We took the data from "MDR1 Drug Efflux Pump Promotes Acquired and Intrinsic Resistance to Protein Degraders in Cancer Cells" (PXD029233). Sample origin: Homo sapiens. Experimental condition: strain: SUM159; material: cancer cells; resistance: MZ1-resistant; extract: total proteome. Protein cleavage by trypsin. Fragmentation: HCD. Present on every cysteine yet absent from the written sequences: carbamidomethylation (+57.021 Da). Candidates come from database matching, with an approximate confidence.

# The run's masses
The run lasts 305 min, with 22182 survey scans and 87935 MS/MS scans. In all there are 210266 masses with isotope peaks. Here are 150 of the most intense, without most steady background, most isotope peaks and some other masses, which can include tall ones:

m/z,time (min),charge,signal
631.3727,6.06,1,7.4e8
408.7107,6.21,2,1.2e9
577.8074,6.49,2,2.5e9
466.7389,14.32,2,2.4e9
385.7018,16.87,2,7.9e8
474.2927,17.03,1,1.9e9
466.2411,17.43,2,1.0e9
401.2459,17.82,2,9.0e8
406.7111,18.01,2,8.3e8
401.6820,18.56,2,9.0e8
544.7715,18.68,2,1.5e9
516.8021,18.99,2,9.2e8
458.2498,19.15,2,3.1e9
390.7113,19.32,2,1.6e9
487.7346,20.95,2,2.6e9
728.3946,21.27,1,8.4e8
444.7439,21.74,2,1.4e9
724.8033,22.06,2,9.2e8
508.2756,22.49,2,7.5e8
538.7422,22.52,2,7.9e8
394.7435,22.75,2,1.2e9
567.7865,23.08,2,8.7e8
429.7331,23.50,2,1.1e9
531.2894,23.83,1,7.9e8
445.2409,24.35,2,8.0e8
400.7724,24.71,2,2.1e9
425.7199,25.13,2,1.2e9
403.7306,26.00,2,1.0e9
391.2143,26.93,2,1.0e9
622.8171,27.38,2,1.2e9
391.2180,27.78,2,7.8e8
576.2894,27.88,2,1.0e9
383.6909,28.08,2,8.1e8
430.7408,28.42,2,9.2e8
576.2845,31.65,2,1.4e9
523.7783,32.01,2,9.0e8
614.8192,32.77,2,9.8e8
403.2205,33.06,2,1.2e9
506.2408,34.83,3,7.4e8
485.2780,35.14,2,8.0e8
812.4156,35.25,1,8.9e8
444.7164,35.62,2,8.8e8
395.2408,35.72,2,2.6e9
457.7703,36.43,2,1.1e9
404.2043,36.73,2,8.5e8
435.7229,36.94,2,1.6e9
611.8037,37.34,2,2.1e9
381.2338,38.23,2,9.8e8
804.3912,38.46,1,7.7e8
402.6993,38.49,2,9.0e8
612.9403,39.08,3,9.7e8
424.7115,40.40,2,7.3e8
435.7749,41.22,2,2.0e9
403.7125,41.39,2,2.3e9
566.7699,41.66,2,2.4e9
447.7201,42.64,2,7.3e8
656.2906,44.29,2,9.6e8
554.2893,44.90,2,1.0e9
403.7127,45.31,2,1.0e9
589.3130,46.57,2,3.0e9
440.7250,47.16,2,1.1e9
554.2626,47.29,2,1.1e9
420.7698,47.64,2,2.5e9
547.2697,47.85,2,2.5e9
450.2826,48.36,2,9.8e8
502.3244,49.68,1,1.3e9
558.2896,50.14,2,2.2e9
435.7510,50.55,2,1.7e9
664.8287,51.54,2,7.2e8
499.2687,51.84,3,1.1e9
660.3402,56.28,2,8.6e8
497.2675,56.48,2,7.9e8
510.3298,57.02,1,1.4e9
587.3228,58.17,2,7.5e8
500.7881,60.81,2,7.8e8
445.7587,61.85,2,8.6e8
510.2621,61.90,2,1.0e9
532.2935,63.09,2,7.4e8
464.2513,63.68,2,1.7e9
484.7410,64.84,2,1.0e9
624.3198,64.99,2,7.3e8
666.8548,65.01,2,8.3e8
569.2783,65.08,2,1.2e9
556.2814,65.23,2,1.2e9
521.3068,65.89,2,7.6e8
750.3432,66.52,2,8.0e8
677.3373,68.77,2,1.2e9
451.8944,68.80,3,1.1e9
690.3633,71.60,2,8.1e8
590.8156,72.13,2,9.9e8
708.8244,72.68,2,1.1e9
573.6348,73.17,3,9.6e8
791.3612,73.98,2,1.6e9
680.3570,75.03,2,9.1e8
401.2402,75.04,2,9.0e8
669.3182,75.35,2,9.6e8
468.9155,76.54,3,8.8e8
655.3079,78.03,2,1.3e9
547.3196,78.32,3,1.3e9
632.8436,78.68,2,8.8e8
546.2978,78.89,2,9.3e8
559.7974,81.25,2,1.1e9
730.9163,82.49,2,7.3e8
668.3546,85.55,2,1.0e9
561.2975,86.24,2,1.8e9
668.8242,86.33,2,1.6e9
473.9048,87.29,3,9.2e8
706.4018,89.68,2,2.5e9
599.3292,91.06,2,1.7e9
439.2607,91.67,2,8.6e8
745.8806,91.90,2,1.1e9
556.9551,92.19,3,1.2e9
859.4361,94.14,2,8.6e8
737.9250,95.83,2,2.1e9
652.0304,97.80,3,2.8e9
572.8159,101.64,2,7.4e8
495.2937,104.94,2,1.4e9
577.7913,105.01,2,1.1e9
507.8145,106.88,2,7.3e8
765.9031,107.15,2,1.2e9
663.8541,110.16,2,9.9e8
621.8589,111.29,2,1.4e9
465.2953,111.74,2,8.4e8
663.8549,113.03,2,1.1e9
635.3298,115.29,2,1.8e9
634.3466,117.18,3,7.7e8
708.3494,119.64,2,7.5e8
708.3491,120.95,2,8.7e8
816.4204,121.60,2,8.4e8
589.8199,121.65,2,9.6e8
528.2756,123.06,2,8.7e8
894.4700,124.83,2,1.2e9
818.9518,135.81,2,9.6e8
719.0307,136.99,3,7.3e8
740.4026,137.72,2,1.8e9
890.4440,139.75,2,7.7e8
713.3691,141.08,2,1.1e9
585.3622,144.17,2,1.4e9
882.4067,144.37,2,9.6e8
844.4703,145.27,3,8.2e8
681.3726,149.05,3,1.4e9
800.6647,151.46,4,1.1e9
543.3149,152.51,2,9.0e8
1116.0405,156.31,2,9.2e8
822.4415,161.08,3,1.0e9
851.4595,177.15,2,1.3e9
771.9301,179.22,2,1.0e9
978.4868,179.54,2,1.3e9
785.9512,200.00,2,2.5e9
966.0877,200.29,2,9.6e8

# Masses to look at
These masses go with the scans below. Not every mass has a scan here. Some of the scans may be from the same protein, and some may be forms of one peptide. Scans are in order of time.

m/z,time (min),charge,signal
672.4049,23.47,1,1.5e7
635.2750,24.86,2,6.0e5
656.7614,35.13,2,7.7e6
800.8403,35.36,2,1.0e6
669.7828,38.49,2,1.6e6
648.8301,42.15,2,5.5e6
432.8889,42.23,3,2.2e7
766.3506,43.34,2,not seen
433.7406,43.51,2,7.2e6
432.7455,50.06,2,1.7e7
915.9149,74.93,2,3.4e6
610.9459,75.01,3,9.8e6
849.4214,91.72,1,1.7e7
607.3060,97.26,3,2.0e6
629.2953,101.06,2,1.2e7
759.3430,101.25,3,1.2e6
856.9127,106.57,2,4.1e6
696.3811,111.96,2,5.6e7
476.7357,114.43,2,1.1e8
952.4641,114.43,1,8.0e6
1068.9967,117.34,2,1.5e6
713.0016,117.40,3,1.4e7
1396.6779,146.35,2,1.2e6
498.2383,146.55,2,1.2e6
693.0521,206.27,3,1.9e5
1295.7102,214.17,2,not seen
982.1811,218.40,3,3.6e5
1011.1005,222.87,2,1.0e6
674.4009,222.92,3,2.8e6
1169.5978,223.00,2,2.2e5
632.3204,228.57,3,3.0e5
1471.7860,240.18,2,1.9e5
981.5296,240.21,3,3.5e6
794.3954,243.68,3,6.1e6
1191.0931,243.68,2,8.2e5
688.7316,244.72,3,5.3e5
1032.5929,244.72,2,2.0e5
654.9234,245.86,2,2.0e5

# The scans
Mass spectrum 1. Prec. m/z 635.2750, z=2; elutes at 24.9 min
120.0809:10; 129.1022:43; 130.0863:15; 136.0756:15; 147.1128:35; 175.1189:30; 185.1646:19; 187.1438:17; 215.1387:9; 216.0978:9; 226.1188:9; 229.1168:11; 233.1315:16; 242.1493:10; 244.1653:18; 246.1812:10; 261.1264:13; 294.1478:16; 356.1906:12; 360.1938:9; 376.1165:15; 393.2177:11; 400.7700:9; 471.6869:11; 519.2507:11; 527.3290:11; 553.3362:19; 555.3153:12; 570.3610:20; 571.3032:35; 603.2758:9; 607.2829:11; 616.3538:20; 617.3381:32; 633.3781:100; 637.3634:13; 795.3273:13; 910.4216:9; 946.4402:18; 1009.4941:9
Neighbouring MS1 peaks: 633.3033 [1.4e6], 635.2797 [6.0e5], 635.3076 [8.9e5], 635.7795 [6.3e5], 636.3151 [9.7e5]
Peak labels: 175.1189 y1; 229.1168 b2; 471.6869 y7++; 519.2507 y4; 603.2758 precursor-CH4SO++; 795.3273 y6
ID: LDVM[+15.9949]M[+15.9949]ETENR - 0.90

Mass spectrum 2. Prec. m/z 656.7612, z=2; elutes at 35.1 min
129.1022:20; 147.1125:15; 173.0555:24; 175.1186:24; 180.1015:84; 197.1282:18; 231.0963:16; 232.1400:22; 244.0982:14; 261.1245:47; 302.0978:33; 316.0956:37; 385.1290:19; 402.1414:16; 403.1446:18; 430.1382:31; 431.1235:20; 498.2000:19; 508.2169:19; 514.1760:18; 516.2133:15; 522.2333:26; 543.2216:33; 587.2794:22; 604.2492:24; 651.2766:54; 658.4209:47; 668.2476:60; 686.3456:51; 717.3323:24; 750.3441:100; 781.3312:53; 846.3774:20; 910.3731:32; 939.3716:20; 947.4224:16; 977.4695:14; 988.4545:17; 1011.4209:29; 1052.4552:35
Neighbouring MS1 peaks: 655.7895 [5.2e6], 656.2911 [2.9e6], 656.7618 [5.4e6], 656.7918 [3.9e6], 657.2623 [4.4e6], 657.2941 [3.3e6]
Peak labels: 173.0555 b2; 175.1186 y1; 232.1400 y2; 302.0978 b3; 403.1446 b4; 508.2169 y4; 514.1760 b5-H2O; 604.2492 y5-CH4SO; 668.2476 y5; 717.3323 y6-CH4SO; 781.3312 y6; 846.3774 y7-CH4SO; 910.3731 y7; 947.4224 y8-CH4SO; 1011.4209 y8
ID: N[+0.9840]GETELCM[+15.9949]EGR - 0.99

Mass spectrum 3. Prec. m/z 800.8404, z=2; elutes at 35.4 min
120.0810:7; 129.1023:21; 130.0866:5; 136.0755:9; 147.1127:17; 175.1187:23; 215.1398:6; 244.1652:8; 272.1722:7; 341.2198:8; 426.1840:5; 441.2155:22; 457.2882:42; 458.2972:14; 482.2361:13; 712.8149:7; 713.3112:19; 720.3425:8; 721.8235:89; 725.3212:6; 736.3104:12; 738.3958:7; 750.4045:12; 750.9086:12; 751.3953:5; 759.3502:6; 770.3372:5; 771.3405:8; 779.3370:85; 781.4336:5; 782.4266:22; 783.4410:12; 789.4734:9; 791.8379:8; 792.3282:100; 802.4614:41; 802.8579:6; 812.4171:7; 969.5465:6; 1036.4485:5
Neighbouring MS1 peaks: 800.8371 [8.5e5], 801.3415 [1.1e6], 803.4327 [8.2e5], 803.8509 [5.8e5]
Peak labels: 120.0810 imm(F); 136.0755 imm(Y); 175.1187 y1; 441.2155 y7++; 482.2361 y4; 712.8149 y13-H2O++; 713.3112 y13-NH3++; 721.8235 y13++; 725.3212 y6; 791.8379 precursor-H2O++; 792.3282 precursor-NH3++; 1036.4485 y9-NH3
ID: [+43.0058]-DQGGFGDRNEYGSR - 0.40

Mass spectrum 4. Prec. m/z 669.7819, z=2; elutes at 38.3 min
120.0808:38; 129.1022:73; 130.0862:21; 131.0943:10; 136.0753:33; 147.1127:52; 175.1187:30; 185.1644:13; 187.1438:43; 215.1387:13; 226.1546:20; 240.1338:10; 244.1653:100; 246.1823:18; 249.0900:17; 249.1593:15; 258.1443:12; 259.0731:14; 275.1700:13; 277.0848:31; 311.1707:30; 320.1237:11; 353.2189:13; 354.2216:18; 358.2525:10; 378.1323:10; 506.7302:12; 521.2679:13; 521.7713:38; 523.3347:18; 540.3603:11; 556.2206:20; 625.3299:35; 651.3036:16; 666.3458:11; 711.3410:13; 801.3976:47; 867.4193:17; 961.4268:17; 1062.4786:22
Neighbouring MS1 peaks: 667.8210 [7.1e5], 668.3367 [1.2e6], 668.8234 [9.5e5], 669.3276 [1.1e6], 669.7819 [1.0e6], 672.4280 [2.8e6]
Peak labels: 129.1022 y1-H2O; 130.0862 y1-NH3; 147.1127 y1; 246.1823 y2; 249.0900 a2; 259.0731 b2-H2O; 277.0848 b2; 378.1323 b3; 556.2206 internal PLDDD; 801.3976 y7; 961.4268 y8; 1062.4786 y9
ID: M[+15.9949]ETCPLDDDVK - 0.99

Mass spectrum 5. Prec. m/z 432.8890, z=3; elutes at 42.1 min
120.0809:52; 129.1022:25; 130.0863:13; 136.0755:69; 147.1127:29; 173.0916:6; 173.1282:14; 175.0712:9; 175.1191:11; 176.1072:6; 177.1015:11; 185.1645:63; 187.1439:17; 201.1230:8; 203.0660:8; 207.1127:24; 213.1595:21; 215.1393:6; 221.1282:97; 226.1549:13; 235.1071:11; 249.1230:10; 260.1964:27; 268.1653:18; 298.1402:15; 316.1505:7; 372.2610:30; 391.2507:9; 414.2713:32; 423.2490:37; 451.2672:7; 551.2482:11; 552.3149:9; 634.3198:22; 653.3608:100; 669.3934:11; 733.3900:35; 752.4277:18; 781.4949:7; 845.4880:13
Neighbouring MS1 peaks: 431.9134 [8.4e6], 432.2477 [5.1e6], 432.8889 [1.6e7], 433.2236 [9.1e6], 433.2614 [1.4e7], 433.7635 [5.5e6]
Peak labels: 120.0809 imm(F); 129.1022 y1-H2O; 130.0863 y1-NH3; 147.1127 y1; 221.1282 a2; 249.1230 b2; 298.1402 internal DSI-H2O; 316.1505 internal DSI; 372.2610 y3; 634.3198 y5; 669.3934 y6-CH4SO; 733.3900 y6
ID: TFDSIVM[+15.9949]DPKK - 0.99

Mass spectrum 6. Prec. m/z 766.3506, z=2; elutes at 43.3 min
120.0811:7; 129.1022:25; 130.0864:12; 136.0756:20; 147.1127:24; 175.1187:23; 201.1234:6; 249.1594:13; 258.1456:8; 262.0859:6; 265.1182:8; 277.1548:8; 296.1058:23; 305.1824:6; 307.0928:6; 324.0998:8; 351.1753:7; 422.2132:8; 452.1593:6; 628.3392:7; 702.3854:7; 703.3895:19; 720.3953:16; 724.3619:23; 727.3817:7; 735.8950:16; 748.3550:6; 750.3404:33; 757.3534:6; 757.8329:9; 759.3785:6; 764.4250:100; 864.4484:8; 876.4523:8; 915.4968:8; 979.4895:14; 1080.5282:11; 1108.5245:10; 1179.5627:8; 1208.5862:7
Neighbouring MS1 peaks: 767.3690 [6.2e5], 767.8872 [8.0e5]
Peak labels: 120.0811 imm(F); 129.1022 y1-H2O; 130.0864 y1-NH3; 136.0756 imm(Y); 147.1127 y1; 258.1456 y2-H2O; 296.1058 a2; 324.0998 b2; 452.1593 b3; 757.8329 precursor-NH3++; 864.4484 y7; 1080.5282 y9; 1208.5862 y10
ID: CYQSEFGRDLEK - 0.90

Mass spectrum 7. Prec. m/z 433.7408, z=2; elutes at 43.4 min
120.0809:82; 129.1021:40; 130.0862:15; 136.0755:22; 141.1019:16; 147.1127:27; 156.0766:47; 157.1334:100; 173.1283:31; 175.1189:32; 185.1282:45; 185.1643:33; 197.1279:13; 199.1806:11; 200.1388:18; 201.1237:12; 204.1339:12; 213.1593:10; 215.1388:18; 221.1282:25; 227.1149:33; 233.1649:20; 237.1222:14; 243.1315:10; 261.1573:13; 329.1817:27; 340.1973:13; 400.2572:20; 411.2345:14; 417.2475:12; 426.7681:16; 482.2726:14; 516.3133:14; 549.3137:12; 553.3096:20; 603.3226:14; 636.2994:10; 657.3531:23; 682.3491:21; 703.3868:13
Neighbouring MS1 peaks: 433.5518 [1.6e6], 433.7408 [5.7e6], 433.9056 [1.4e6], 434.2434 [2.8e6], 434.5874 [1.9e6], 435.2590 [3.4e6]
Peak labels: 156.0766 y1; 157.1334 a2; 185.1282 b2; 227.1149 y2; 340.1973 y3; 411.2345 y4; 482.2726 y5; 553.3096 y6; 682.3491 y7
ID: ALEAAALAH - 0.99

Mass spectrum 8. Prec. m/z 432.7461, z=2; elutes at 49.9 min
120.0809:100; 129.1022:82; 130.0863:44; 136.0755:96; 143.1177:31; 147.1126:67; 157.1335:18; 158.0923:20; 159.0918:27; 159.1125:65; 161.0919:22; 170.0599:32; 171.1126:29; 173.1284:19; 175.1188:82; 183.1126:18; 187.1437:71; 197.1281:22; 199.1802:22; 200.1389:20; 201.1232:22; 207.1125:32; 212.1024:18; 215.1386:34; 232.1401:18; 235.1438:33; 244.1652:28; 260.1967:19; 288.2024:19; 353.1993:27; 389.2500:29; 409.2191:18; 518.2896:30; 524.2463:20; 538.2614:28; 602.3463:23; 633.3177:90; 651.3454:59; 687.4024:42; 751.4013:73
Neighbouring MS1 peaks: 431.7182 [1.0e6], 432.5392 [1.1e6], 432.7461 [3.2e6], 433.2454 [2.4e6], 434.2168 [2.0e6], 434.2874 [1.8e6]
Peak labels: 129.1022 y1-H2O; 130.0863 y1-NH3; 143.1177 a2; 147.1126 y1; 171.1126 b2; 687.4024 y7-CH4SO; 751.4013 y7
ID: IGLM[+15.9949]SLSK - 0.90

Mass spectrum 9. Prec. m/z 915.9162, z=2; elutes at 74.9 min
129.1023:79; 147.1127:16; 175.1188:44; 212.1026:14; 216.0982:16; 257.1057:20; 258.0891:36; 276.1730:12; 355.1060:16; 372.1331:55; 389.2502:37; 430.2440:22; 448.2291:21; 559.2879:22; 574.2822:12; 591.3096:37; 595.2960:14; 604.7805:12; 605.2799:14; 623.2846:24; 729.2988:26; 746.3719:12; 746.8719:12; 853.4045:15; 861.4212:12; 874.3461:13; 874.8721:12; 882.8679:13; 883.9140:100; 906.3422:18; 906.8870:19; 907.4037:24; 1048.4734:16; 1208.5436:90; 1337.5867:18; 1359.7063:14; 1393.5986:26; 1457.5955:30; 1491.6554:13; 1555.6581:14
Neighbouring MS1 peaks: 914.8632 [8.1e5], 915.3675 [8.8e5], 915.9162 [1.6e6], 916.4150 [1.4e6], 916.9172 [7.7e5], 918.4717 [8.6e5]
Peak labels: 175.1188 y1; 276.1730 b2; 389.2502 y3; 430.2440 b4-CH4SO; 559.2879 b5-CH4SO; 574.2822 y5-NH3; 591.3096 y5; 604.7805 y10++; 605.2799 b5-H2O; 623.2846 b5; 853.4045 y7; 883.9140 precursor-CH4SO++; 907.4037 precursor-NH3++; 1208.5436 y10; 1337.5867 y11; 1491.6554 y13-CH4SO; 1555.6581 y13
ID: KFAM[+15.9949]EPEEFDSDTLR - 0.99

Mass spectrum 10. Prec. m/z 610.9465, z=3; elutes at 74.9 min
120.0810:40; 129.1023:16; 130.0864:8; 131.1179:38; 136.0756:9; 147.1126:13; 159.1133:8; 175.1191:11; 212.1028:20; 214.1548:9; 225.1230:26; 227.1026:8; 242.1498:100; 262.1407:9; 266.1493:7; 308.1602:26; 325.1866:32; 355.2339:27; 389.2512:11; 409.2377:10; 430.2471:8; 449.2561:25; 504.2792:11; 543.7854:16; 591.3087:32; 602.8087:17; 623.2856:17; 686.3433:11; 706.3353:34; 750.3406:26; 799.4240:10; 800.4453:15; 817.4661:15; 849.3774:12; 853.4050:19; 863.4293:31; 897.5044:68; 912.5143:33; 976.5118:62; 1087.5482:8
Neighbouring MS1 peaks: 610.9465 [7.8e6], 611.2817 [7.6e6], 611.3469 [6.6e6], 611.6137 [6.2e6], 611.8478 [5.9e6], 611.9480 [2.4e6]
The same neutral mass as scan 9, in a different charge state and at about the same time. Recurring here: that scan's b5, y1, y3, y5 and y7.
Peak labels: 120.0810 imm(F); 175.1191 y1; 389.2512 y3; 430.2471 b4-CH4SO; 504.2792 y4; 591.3087 y5; 623.2856 b5; 706.3353 y6; 849.3774 b7; 853.4050 y7
ID: KFAM[+15.9949]EPEEFDSDTLR - 0.99

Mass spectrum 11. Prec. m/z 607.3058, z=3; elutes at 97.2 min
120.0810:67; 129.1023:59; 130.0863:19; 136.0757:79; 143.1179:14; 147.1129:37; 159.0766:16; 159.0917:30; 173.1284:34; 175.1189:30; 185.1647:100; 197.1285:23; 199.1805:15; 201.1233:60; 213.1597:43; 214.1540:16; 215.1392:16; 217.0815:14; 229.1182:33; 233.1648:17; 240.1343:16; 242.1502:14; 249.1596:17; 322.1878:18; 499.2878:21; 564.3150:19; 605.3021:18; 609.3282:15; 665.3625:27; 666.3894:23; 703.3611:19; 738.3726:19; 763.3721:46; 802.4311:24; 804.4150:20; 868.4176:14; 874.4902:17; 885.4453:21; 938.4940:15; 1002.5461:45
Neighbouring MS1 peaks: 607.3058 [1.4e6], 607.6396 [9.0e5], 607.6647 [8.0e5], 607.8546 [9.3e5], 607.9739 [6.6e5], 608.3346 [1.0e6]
Peak labels: 129.1023 y1-H2O; 130.0863 y1-NH3; 147.1129 y1; 159.0917 imm(W); 240.1343 b2-H2O; 763.3721 y6
ID: EKWESLNAVTSNWQK - 0.60

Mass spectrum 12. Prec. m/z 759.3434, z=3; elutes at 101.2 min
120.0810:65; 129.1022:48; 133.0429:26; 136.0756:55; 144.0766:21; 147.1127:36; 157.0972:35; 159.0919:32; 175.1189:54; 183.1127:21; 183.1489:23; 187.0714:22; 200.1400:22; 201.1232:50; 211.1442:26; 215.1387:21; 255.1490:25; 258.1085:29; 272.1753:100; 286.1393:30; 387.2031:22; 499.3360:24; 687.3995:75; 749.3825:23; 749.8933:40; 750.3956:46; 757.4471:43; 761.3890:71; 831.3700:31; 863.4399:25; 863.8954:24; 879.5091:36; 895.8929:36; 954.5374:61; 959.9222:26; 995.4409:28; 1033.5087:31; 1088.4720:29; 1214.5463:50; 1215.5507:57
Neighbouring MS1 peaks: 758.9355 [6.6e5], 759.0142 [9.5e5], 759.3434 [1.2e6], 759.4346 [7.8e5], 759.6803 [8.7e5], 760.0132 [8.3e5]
Peak labels: 120.0810 imm(F); 129.1022 a2; 157.0972 b2; 159.0919 imm(W); 175.1189 y1; 258.1085 internal GEA; 286.1393 b3; 831.3700 y12++; 863.8954 y13-CH4SO++; 895.8929 y13++; 959.9222 y14++; 995.4409 y15++; 1088.4720 y17++
ID: VGEAQETTEEFNREM[+15.9949]FWR at M+1 - 0.85

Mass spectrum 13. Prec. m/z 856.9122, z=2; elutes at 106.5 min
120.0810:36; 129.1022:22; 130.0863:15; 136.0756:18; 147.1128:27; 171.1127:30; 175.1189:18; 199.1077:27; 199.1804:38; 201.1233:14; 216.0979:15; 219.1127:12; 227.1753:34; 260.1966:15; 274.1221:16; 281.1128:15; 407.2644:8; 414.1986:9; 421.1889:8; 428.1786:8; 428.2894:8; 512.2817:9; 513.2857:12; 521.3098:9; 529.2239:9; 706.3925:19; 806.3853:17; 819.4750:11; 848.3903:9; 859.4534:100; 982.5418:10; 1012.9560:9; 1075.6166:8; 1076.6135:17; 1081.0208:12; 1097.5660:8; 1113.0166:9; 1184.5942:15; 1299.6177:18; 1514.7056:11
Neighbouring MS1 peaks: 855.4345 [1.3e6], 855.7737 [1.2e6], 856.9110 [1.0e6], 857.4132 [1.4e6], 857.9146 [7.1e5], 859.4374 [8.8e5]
Peak labels: 120.0810 imm(F); 129.1022 y1-H2O; 130.0863 y1-NH3; 136.0756 imm(Y); 147.1128 y1; 171.1127 a2; 199.1077 b2; 216.0979 internal SQ; 260.1966 y2; 407.2644 y3; 414.1986 b4; 428.1786 internal PSQD; 521.3098 y4; 529.2239 b5; 706.3925 y6; 806.3853 y14++; 819.4750 y7; 848.3903 precursor-NH3++; 982.5418 y8; 1097.5660 y9; 1184.5942 y10; 1299.6177 y11; 1514.7056 y13
ID: TPSQDSDYINANFIK - 0.99

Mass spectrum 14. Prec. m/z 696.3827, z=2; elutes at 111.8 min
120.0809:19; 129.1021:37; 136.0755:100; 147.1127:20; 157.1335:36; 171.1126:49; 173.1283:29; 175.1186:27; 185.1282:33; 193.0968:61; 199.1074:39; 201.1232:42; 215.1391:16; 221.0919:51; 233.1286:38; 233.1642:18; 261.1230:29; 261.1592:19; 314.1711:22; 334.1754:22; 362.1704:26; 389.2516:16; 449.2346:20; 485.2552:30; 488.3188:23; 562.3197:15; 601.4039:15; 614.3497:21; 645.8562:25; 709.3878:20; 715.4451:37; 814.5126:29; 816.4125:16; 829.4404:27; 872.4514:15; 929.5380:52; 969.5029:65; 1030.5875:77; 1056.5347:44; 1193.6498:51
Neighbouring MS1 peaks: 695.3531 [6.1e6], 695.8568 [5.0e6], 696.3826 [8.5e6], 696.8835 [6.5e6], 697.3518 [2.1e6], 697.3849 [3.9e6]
Peak labels: 136.0755 imm(Y); 171.1126 a2; 173.1283 internal VT-CO; 175.1186 y1; 199.1074 b2; 201.1232 internal VT; 215.1391 internal TI; 233.1286 internal PY-CO; 261.1230 internal PY; 334.1754 a3; 362.1704 b3; 389.2516 y3; 488.3188 y4; 601.4039 y5; 645.8562 y11++; 715.4451 y6; 814.5126 y7; 929.5380 y8; 1030.5875 y9; 1193.6498 y10
ID: TPYTDVNIVTIR - 0.99
Further peaks fit a co-eluting peptide: GYISPYFINTSK, 2+, precursor 695.36. Ions: 147.1127 y1; 221.0919 b2; 449.2346 y4; 562.3197 y5; 709.3878 y6; 872.4514 y7; 969.5029 y8; 1056.5347 y9

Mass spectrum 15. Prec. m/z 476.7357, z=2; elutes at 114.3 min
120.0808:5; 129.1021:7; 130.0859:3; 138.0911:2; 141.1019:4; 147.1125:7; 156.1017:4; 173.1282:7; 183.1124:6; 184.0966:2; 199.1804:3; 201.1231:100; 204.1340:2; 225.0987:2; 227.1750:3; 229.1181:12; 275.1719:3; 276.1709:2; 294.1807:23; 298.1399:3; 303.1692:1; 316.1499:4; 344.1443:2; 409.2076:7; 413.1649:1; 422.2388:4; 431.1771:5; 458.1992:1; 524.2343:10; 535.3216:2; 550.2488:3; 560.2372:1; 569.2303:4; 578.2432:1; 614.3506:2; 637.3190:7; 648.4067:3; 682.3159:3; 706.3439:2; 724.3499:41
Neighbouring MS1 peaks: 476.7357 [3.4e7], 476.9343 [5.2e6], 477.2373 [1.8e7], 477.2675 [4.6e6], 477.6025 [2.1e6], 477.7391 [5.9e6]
Peak labels: 120.0808 imm(F); 129.1021 y1-H2O; 130.0859 y1-NH3; 147.1125 y1; 201.1231 a2; 229.1181 b2; 276.1709 y2-H2O; 294.1807 y2; 298.1399 b3-H2O; 316.1499 b3; 344.1443 internal LDD; 409.2076 y3; 431.1771 internal SLDD; 524.2343 y4; 637.3190 y5; 706.3439 y6-H2O; 724.3499 y6
ID: DLSLDDFK - 0.99
Further peaks fit a co-eluting peptide: SHTDQLVLIFAGK, 3+, precursor 476.93. Ions: 204.1340 y2; 225.0987 b2; 275.1719 y3; 422.2388 y4; 535.3216 y5; 569.2303 b5; 648.4067 y6; 682.3159 b6

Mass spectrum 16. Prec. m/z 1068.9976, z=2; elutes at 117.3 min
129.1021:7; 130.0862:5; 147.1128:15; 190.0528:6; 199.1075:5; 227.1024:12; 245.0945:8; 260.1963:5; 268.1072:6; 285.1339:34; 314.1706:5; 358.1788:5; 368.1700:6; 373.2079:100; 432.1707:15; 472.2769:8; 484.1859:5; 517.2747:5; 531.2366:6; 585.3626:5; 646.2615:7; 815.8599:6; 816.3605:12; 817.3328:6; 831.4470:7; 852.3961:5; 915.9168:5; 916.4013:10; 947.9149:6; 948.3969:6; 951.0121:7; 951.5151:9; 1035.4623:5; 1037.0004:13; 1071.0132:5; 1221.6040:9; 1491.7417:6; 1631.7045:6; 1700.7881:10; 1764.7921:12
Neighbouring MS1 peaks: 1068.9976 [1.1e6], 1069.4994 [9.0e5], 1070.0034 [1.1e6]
Peak labels: 129.1021 y1-H2O; 130.0862 y1-NH3; 147.1128 y1; 199.1075 internal PE-CO; 227.1024 internal PE; 285.1339 b2; 368.1700 b3-CH4SO; 373.2079 y3; 432.1707 b3; 472.2769 y4; 531.2366 b4; 585.3626 y5; 646.2615 b5; 817.3328 b7; 852.3961 b8-CH4SO; 916.4013 b8; 1037.0004 precursor-CH4SO++; 1221.6040 y11; 1491.7417 y14; 1700.7881 b16-CH4SO; 1764.7921 b16
ID: FHM[+15.9949]VDGNVSGEFTDLVPEK - 0.99

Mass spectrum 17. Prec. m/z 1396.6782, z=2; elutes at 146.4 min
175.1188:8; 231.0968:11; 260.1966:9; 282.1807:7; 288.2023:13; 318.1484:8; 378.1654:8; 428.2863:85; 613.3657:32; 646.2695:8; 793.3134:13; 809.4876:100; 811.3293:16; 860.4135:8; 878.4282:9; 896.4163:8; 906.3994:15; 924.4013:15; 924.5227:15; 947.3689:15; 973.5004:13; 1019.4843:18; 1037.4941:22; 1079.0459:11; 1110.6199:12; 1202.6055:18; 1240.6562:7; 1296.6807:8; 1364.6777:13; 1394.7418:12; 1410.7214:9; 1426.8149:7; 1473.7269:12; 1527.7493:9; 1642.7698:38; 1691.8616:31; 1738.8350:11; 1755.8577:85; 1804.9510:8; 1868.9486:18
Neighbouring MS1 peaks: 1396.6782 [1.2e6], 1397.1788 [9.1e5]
Peak labels: 231.0968 b2; 260.1966 y2; 282.1807 internal PAL; 318.1484 internal GM[+15.9949]I; 378.1654 b3; 428.2863 y4; 613.3657 y6; 793.3134 b7-H2O; 809.4876 y8; 811.3293 b7; 860.4135 b8-CH4SO; 878.4282 y17++; 906.3994 b8-H2O; 924.5227 y9; 973.5004 b9-CH4SO; 1019.4843 b9-H2O; 1037.4941 b9; 1110.6199 y11; 1296.6807 y13; 1364.6777 precursor-CH4SO++; 1410.7214 y14; 1691.8616 y17-CH4SO; 1738.8350 y17-NH3; 1755.8577 y17; 1804.9510 y18-CH4SO; 1868.9486 y18
ID: TEFTQGM[+15.9949]ILPTM[+15.9949]NGESVDPVGQPALK - 0.99

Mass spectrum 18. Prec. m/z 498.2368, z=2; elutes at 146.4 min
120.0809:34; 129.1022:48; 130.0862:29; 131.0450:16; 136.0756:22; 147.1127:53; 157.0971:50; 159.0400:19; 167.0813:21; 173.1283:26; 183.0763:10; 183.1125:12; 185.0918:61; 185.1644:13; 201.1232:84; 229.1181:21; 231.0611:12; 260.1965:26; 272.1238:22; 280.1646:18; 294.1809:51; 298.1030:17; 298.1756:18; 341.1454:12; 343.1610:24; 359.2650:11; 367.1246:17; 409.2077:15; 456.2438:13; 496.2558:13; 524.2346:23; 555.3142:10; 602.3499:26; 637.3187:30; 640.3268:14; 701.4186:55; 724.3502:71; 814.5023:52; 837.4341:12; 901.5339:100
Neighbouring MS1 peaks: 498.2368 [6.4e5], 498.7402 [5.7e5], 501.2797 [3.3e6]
Relative to scan 15, the neutral mass is about 43.00 Da heavier. Shared peaks include that scan's y1, y2, y3, y4, y5 and y6. Moved by the same mass: scan 15's b2 to 272.1238.
Peak labels: 120.0809 imm(F); 129.1022 y1-H2O; 130.0862 y1-NH3; 131.0450 a1; 147.1127 y1; 159.0400 b1; 272.1238 b2; 294.1809 y2; 341.1454 b3-H2O; 409.2077 y3; 524.2346 y4; 637.3187 y5; 724.3502 y6; 837.4341 y7
ID: [+43.0058]-DLSLDDFK - 0.90

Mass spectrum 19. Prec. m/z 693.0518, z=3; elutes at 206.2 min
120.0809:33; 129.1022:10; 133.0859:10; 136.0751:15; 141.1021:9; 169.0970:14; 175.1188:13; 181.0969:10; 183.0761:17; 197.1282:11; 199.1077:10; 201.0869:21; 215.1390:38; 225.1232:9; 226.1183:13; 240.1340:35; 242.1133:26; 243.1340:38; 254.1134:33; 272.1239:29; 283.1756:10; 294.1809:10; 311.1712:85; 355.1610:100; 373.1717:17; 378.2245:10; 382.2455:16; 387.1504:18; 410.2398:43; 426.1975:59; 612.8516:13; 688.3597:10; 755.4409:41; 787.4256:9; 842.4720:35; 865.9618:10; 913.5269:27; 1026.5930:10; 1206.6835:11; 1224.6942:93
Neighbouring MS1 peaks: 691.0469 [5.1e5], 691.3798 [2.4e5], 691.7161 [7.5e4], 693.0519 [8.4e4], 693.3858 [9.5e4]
Peak labels: 141.1021 internal AP-CO; 169.0970 internal AP; 175.1188 y1; 181.0969 internal PT-H2O; 183.0761 b2-H2O; 197.1282 internal VP; 199.1077 internal PT; 201.0869 b2; 215.1390 internal TL; 225.1232 internal LE-H2O; 240.1340 internal APA; 243.1340 internal LE; 254.1134 b3-H2O; 272.1239 b3; 311.1712 internal APAA; 355.1610 b4-H2O; 373.1717 b4; 378.2245 y6++; 410.2398 internal PAAAV; 426.1975 b5-H2O; 612.8516 y11++; 755.4409 y6; 842.4720 y7; 1026.5930 y9; 1206.6835 y11-H2O; 1224.6942 y11
ID: [+42.0106]-ASATAPAAAVPTLASPLEQLR - 0.90

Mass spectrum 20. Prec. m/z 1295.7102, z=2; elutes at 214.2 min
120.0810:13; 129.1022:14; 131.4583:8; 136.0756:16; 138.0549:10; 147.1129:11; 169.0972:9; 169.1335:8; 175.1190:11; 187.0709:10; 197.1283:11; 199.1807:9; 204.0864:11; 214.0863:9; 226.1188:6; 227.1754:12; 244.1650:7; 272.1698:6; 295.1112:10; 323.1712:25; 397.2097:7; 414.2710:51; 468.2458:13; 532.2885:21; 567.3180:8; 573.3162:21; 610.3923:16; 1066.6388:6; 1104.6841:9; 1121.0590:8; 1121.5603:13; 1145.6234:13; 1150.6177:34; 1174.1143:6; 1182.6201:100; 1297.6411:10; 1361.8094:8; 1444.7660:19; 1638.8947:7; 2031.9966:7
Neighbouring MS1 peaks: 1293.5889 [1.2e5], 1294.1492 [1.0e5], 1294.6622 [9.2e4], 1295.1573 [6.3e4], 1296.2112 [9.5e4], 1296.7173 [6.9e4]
Peak labels: 120.0810 imm(F); 129.1022 y1-H2O; 147.1129 y1; 199.1807 a2; 227.1754 b2; 323.1712 internal PPQ; 414.2710 y4; 610.3923 y6; 1150.6177 y23-CH4SO++; 1174.1143 y23-NH3++; 1182.6201 y23++
ID: IIPPQPM[+15.9949]EGLGFLDALNSAPVPGIK - 0.60

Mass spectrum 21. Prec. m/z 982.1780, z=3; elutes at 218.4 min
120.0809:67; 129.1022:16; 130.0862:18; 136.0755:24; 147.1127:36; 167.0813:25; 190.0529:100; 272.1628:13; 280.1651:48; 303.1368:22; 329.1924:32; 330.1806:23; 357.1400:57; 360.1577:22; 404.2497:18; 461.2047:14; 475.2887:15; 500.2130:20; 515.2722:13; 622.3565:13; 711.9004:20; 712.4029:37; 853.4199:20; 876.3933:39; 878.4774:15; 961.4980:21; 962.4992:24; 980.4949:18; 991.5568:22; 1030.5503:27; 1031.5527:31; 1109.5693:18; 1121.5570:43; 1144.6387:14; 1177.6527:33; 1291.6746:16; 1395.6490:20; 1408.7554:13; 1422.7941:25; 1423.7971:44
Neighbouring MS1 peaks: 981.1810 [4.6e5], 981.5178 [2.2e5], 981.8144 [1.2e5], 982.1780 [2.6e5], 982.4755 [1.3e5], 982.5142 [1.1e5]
Peak labels: no assignments
ID: not identified

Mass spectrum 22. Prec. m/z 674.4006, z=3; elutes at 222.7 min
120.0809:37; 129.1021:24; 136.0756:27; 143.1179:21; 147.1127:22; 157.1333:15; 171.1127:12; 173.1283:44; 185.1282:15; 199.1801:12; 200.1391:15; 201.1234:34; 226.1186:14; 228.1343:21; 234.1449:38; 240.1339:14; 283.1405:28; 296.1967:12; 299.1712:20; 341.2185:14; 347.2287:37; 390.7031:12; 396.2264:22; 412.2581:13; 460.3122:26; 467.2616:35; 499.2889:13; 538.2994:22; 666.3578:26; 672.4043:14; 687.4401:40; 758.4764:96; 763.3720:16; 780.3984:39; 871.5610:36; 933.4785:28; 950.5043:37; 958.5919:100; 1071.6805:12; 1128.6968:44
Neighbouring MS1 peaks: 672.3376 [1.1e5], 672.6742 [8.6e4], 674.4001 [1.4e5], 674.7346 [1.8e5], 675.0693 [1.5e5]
Peak labels: 129.1021 y1-H2O; 143.1179 internal LG-CO; 147.1127 y1; 157.1333 internal LA-CO; 171.1127 internal LG; 173.1283 internal IS-CO; 185.1282 internal LA; 200.1391 internal NL-CO; 201.1234 internal IS; 226.1186 internal PQ; 228.1343 internal NL; 234.1449 y2; 283.1405 b3; 299.1712 internal LAN; 341.2185 internal NLL; 347.2287 y3; 396.2264 b4; 412.2581 internal LANL; 460.3122 y4; 467.2616 b5; 538.2994 b6; 666.3578 b7; 687.4401 y6; 758.4764 y7; 763.3720 b8-NH3; 780.3984 b8; 871.5610 y8; 933.4785 b10-NH3; 950.5043 b10; 958.5919 y9; 1071.6805 y10; 1128.6968 y11
ID: GPQLAAQNLGISLANLLLSK - 0.99

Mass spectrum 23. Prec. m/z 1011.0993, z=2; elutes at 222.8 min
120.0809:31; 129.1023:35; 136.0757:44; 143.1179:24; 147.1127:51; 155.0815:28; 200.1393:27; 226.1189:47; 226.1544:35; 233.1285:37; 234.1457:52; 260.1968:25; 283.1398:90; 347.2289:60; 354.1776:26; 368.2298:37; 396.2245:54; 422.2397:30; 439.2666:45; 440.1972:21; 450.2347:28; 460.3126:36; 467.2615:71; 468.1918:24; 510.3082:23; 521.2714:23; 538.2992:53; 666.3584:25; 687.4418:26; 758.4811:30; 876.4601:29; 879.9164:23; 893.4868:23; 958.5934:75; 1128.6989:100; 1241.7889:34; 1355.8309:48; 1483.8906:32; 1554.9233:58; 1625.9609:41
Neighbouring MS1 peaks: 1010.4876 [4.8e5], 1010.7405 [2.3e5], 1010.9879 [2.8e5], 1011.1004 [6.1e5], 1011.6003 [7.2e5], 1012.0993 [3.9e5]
The same neutral mass as scan 22, at another charge and at about the same time. The peaks in common include scan 22's y1, y2, y3, y4, y6, y7, y9 and y11.
Peak labels: 129.1023 y1-H2O; 147.1127 y1; 155.0815 b2; 226.1189 internal PQ; 234.1457 y2; 283.1398 b3; 347.2289 y3; 368.2298 a4; 396.2245 b4; 439.2666 a5; 450.2347 b5-NH3; 460.3126 y4; 467.2615 b5; 510.3082 a6; 521.2714 b6-NH3; 538.2992 b6; 666.3584 b7; 687.4418 y6; 758.4811 y7; 876.4601 b9-NH3; 893.4868 b9; 958.5934 y9; 1128.6989 y11; 1241.7889 y12; 1355.8309 y13; 1483.8906 y14; 1554.9233 y15; 1625.9609 y16
ID: GPQLAAQNLGISLANLLLSK - 0.90

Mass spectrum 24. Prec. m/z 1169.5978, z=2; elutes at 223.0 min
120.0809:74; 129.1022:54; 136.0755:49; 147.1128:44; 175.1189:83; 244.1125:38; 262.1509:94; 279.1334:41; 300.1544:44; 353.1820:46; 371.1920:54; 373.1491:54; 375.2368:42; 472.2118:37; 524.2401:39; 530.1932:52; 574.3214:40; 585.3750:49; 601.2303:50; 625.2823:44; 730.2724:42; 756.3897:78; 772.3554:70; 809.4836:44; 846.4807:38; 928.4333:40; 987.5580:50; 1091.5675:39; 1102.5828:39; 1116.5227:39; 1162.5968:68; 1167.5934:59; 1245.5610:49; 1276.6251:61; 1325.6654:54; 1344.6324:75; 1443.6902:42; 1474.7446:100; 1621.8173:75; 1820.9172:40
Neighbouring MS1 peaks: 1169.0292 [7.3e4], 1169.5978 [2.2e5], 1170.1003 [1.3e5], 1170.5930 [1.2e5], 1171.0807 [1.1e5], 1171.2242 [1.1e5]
Peak labels: 120.0809 imm(F); 175.1189 y1; 262.1509 y2; 300.1544 b3; 353.1820 b4-H2O; 371.1920 b4; 375.2368 y3; 987.5580 y9; 1102.5828 y10; 1474.7446 y14; 1621.8173 y15; 1820.9172 y17
ID: EVAAFAQFGSDLDAATQQLLSR - 0.90

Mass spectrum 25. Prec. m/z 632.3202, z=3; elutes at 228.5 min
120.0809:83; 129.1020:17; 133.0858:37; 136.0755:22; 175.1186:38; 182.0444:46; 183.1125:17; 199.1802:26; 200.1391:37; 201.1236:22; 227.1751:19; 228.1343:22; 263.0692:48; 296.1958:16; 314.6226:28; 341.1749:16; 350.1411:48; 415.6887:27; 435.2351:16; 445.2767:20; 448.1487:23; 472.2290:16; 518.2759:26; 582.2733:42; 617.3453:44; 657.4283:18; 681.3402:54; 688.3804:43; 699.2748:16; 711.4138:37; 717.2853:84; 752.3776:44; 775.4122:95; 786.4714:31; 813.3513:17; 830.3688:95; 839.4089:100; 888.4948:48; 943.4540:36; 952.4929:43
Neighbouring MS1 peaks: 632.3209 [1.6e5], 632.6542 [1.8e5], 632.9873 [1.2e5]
Peak labels: 175.1186 y1; 183.1125 internal LS-H2O; 199.1802 internal LL-CO; 201.1236 internal LS; 227.1751 internal LL; 263.0692 b2; 341.1749 y5++; 448.1487 b4; 582.2733 y4; 681.3402 y5; 699.2748 b7-H2O; 717.2853 b7; 752.3776 y6; 830.3688 b8; 839.4089 y7; 943.4540 b9; 952.4929 y8
ID: DM[+15.9949]ANPTALLLSAVM[+31.9898]MLR - 0.60; else DM[+15.9949]ANPTALLLSAVMM[+31.9898]LR - 0.30

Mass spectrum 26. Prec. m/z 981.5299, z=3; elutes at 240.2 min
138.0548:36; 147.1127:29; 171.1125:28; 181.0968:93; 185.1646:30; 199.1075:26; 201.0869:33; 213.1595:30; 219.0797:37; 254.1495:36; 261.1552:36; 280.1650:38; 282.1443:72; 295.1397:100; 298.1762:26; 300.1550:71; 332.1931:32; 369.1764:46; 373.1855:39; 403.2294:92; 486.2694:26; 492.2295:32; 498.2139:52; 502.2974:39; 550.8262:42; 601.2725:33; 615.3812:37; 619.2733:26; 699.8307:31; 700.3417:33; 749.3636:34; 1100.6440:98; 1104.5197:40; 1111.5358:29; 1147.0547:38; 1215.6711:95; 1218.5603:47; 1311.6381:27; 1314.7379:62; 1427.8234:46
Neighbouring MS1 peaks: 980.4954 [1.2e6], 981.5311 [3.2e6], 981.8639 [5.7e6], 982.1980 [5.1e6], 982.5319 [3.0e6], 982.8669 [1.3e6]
Peak labels: 147.1127 y1; 171.1125 internal VA; 181.0968 internal PT-H2O; 185.1646 internal VI-CO; 199.1075 internal PT; 213.1595 internal VI; 219.0797 b2; 261.1552 y2; 280.1650 internal PTV-H2O; 298.1762 internal PTV; 332.1931 y3; 373.1855 internal PFQ; 403.2294 y4; 486.2694 internal PFQI; 502.2974 y5; 550.8262 y10++; 615.3812 y6; 619.2733 b6; 1100.6440 y10; 1104.5197 b11; 1215.6711 y11; 1218.5603 b12; 1314.7379 y12; 1427.8234 y13
ID: AM[+15.9949]EGTIDGSLINPTVIVDPFQILVAANK - 0.99

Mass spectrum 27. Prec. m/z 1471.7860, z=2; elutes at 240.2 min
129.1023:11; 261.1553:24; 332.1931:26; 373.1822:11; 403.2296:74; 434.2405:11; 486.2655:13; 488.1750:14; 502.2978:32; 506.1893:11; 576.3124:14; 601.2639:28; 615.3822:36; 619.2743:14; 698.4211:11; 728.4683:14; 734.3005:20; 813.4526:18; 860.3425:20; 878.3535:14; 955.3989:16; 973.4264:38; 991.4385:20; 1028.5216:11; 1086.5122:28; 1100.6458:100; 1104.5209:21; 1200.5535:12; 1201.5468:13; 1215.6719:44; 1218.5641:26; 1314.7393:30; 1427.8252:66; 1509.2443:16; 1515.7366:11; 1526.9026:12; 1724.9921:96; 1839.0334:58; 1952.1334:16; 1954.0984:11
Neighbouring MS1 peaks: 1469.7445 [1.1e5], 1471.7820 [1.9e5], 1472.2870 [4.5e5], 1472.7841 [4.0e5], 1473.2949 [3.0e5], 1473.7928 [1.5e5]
The same neutral mass as scan 26, in a different charge state and at about the same time. The peaks in common include scan 26's y3, y4, y5, y6, y10, y11, y12 and y13.
Peak labels: 129.1023 y1-H2O; 261.1553 y2; 332.1931 y3; 403.2296 y4; 488.1750 b5-H2O; 502.2978 y5; 506.1893 b5; 601.2639 b6-H2O; 615.3822 y6; 619.2743 b6; 698.4211 internal PFQILV; 728.4683 y7; 734.3005 b7; 860.3425 b9-H2O; 878.3535 b9; 973.4264 b10-H2O; 991.4385 b10; 1086.5122 b11-H2O; 1100.6458 y10; 1104.5209 b11; 1200.5535 b12-H2O; 1201.5468 b12-NH3; 1215.6719 y11; 1218.5641 b12; 1314.7393 y12; 1427.8252 y13; 1515.7366 b15; 1526.9026 y14; 1724.9921 y16; 1839.0334 y17; 1952.1334 y18
ID: AM[+15.9949]EGTIDGSLINPTVIVDPFQILVAANK - 0.99

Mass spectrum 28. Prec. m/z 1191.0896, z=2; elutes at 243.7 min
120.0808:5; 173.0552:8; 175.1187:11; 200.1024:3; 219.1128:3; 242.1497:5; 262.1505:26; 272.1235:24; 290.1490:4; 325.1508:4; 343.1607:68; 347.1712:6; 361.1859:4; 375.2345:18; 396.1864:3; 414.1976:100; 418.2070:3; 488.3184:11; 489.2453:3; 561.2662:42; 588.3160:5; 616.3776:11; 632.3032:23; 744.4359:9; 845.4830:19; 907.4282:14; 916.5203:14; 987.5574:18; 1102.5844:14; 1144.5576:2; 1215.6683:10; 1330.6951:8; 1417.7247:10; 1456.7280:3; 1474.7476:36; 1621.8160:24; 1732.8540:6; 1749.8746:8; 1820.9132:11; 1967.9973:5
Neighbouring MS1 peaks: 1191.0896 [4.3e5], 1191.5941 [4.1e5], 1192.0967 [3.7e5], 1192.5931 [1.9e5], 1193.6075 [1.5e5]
Compared with scan 24, the neutral mass is about 42.98 Da heavier. The peaks in common include scan 24's y1, y2, y3, y9, y10, y14, y15 and y17.
Peak labels: 120.0808 imm(F); 173.0552 b1; 175.1187 y1; 200.1024 internal AQ; 219.1128 internal AF; 242.1497 internal QL; 262.1505 y2; 272.1235 b2; 290.1490 internal AAF; 325.1508 b3-H2O; 343.1607 b3; 347.1712 internal FAQ; 361.1859 internal AAFA; 375.2345 y3; 396.1864 b4-H2O; 414.1976 b4; 418.2070 internal AFAQ; 488.3184 y4; 561.2662 b5; 616.3776 y5; 632.3032 b6; 744.4359 y6; 845.4830 y7; 907.4282 b8; 916.5203 y8; 987.5574 y9; 1102.5844 y10; 1215.6683 y11; 1330.6951 y12; 1417.7247 y13; 1456.7280 y14-H2O; 1474.7476 y14; 1621.8160 y15; 1732.8540 y16-NH3; 1749.8746 y16; 1820.9132 y17
ID: [+43.0058]-EVAAFAQFGSDLDAATQQLLSR - 0.90

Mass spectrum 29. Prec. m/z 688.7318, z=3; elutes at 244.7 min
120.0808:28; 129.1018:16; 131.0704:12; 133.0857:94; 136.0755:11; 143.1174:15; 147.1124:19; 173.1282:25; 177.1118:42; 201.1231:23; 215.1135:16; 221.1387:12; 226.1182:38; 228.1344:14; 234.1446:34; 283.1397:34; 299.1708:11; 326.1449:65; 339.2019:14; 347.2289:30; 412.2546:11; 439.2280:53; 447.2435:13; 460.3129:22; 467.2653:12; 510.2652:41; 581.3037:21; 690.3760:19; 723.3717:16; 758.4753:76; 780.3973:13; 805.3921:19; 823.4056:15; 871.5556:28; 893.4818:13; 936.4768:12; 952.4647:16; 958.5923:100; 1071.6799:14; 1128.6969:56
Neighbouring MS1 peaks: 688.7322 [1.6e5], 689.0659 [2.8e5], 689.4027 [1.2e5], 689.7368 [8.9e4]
Relative to scan 23, this peptide measures about 42.99 Da heavier. The peaks in common include scan 23's y1, y2, y3, y4, y7, y9 and y11.
Peak labels: 129.1018 y1-H2O; 147.1124 y1; 173.1282 internal IS-CO; 201.1231 internal IS; 226.1182 internal PQ; 228.1344 internal NL; 234.1446 y2; 299.1708 internal LAN; 326.1449 b3; 339.2019 internal PQL; 347.2289 y3; 412.2546 internal LANL; 439.2280 b4; 460.3129 y4; 510.2652 b5; 581.3037 b6; 758.4753 y7; 805.3921 b8-H2O; 823.4056 b8; 871.5556 y8; 958.5923 y9; 1071.6799 y10; 1128.6969 y11
ID: [+43.0058]-GPQLAAQNLGISLANLLLSK - 0.90

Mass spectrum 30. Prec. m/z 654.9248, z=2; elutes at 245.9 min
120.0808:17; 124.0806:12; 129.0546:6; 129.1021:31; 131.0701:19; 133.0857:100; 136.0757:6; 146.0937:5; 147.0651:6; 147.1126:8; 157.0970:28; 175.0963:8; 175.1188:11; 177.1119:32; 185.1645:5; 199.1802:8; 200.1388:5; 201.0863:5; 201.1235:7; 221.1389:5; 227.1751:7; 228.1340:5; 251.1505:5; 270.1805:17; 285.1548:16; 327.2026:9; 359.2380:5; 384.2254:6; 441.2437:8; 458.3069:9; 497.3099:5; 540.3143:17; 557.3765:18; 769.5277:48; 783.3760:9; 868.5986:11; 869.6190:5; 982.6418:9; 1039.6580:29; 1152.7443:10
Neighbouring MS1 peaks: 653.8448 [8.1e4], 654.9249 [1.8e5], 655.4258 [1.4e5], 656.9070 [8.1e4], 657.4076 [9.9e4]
Peak labels: 129.1021 a1; 157.0970 b1; 175.1188 y1; 270.1805 b2; 285.1548 internal LGN; 327.2026 b3; 359.2380 y3; 384.2254 internal LGNV; 441.2437 b4; 458.3069 y4; 540.3143 b5; 557.3765 y5; 769.5277 y7; 868.5986 y8; 982.6418 y9; 1039.6580 y10; 1152.7443 y11
ID: [+43.0058]-LLGNVLVVVLAR - 0.90

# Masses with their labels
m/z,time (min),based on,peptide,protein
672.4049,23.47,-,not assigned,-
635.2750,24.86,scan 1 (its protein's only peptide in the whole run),LDVM[+15.9949]M[+15.9949]ETENR,GAA (rests on one peptide)
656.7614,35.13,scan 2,N[+0.9840]GETELCM[+15.9949]EGR,AHSA1
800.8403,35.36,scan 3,[+43.0058]-DQGGFGDRNEYGSR (only a guess),"KHSRP, if the peptide is right"
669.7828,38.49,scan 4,M[+15.9949]ETCPLDDDVK,UTRN
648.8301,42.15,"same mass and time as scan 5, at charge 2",TFDSIVM[+15.9949]DPKK,PDIA4
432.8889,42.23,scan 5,TFDSIVM[+15.9949]DPKK,PDIA4
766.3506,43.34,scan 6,CYQSEFGRDLEK,ANXA7
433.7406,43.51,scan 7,ALEAAALAH,MAPKAPK2
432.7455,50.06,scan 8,IGLM[+15.9949]SLSK,UTRN
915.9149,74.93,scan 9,KFAM[+15.9949]EPEEFDSDTLR,PDIA4
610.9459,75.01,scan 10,KFAM[+15.9949]EPEEFDSDTLR,PDIA4
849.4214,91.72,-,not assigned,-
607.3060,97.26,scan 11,EKWESLNAVTSNWQK (uncertain),"UTRN, if the peptide is right"
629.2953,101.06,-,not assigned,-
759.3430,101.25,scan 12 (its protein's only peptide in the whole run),VGEAQETTEEFNREM[+15.9949]FWR at M+1,CCNDBP1 (rests on one peptide)
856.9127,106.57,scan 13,TPSQDSDYINANFIK,PTPN12
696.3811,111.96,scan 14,TPYTDVNIVTIR,IDH3A
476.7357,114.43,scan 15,DLSLDDFK,PRDX3
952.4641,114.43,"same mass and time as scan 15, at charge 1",DLSLDDFK,PRDX3
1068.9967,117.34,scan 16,FHM[+15.9949]VDGNVSGEFTDLVPEK,AHSA1
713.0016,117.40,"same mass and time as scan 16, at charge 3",FHM[+15.9949]VDGNVSGEFTDLVPEK,AHSA1
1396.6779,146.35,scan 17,TEFTQGM[+15.9949]ILPTM[+15.9949]NGESVDPVGQPALK,AHSA1
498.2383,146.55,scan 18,[+43.0058]-DLSLDDFK,PRDX3
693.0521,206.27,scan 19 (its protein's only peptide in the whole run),[+42.0106]-ASATAPAAAVPTLASPLEQLR,CCNDBP1 (rests on one peptide)
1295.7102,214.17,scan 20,IIPPQPM[+15.9949]EGLGFLDALNSAPVPGIK (uncertain),"PPP1R10, if the peptide is right"
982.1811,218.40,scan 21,not assigned,-
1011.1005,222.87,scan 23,GPQLAAQNLGISLANLLLSK,HMBS
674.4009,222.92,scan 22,GPQLAAQNLGISLANLLLSK,HMBS
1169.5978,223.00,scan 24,EVAAFAQFGSDLDAATQQLLSR,ATP5F1A
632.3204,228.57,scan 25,DM[+15.9949]ANPTALLLSAVM[+31.9898]MLR (site uncertain),IDH3A
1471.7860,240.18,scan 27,AM[+15.9949]EGTIDGSLINPTVIVDPFQILVAANK,TPRKB
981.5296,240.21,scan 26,AM[+15.9949]EGTIDGSLINPTVIVDPFQILVAANK,TPRKB
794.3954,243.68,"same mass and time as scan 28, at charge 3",[+43.0058]-EVAAFAQFGSDLDAATQQLLSR,ATP5F1A
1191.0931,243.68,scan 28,[+43.0058]-EVAAFAQFGSDLDAATQQLLSR,ATP5F1A
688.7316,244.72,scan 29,[+43.0058]-GPQLAAQNLGISLANLLLSK,HMBS
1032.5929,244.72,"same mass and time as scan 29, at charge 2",[+43.0058]-GPQLAAQNLGISLANLLLSK,HMBS
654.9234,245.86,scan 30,[+43.0058]-LLGNVLVVVLAR,"Hemoglobin fetal subunit beta (P02081) of Bos taurus (or a close relative), a contaminant"

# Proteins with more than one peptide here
- Scans 2, 16 and 17: 3 peptides of Activator of 90 kDa heat shock protein ATPase homolog 1 (AHSA1, O95433). These scans cover residues 157-182, 250-268 and 295-305 of its 338 residues.
- Scans 4 and 8: 2 peptides of Utrophin (UTRN, P46939). These scans cover residues 444-454 and 2958-2965 of its 3433 residues. Scan 11 may belong here too.
- Scans 5, 9 and 10: 2 peptides of Protein disulfide-isomerase A4 (PDIA4, P13667). These scans cover residues 485-499 and 534-544 of its 645 residues.
- Scans 12 and 19: 2 peptides of Cyclin-D1-binding protein 1 (CCNDBP1, O95273). These scans cover residues 2-22 and 37-54 of its 360 residues.
- Scans 14 and 25: 2 peptides of Isocitrate dehydrogenase [NAD] subunit alpha, mitochondrial (IDH3A, P50213). These scans cover residues 135-146 and 300-316 of its 366 residues.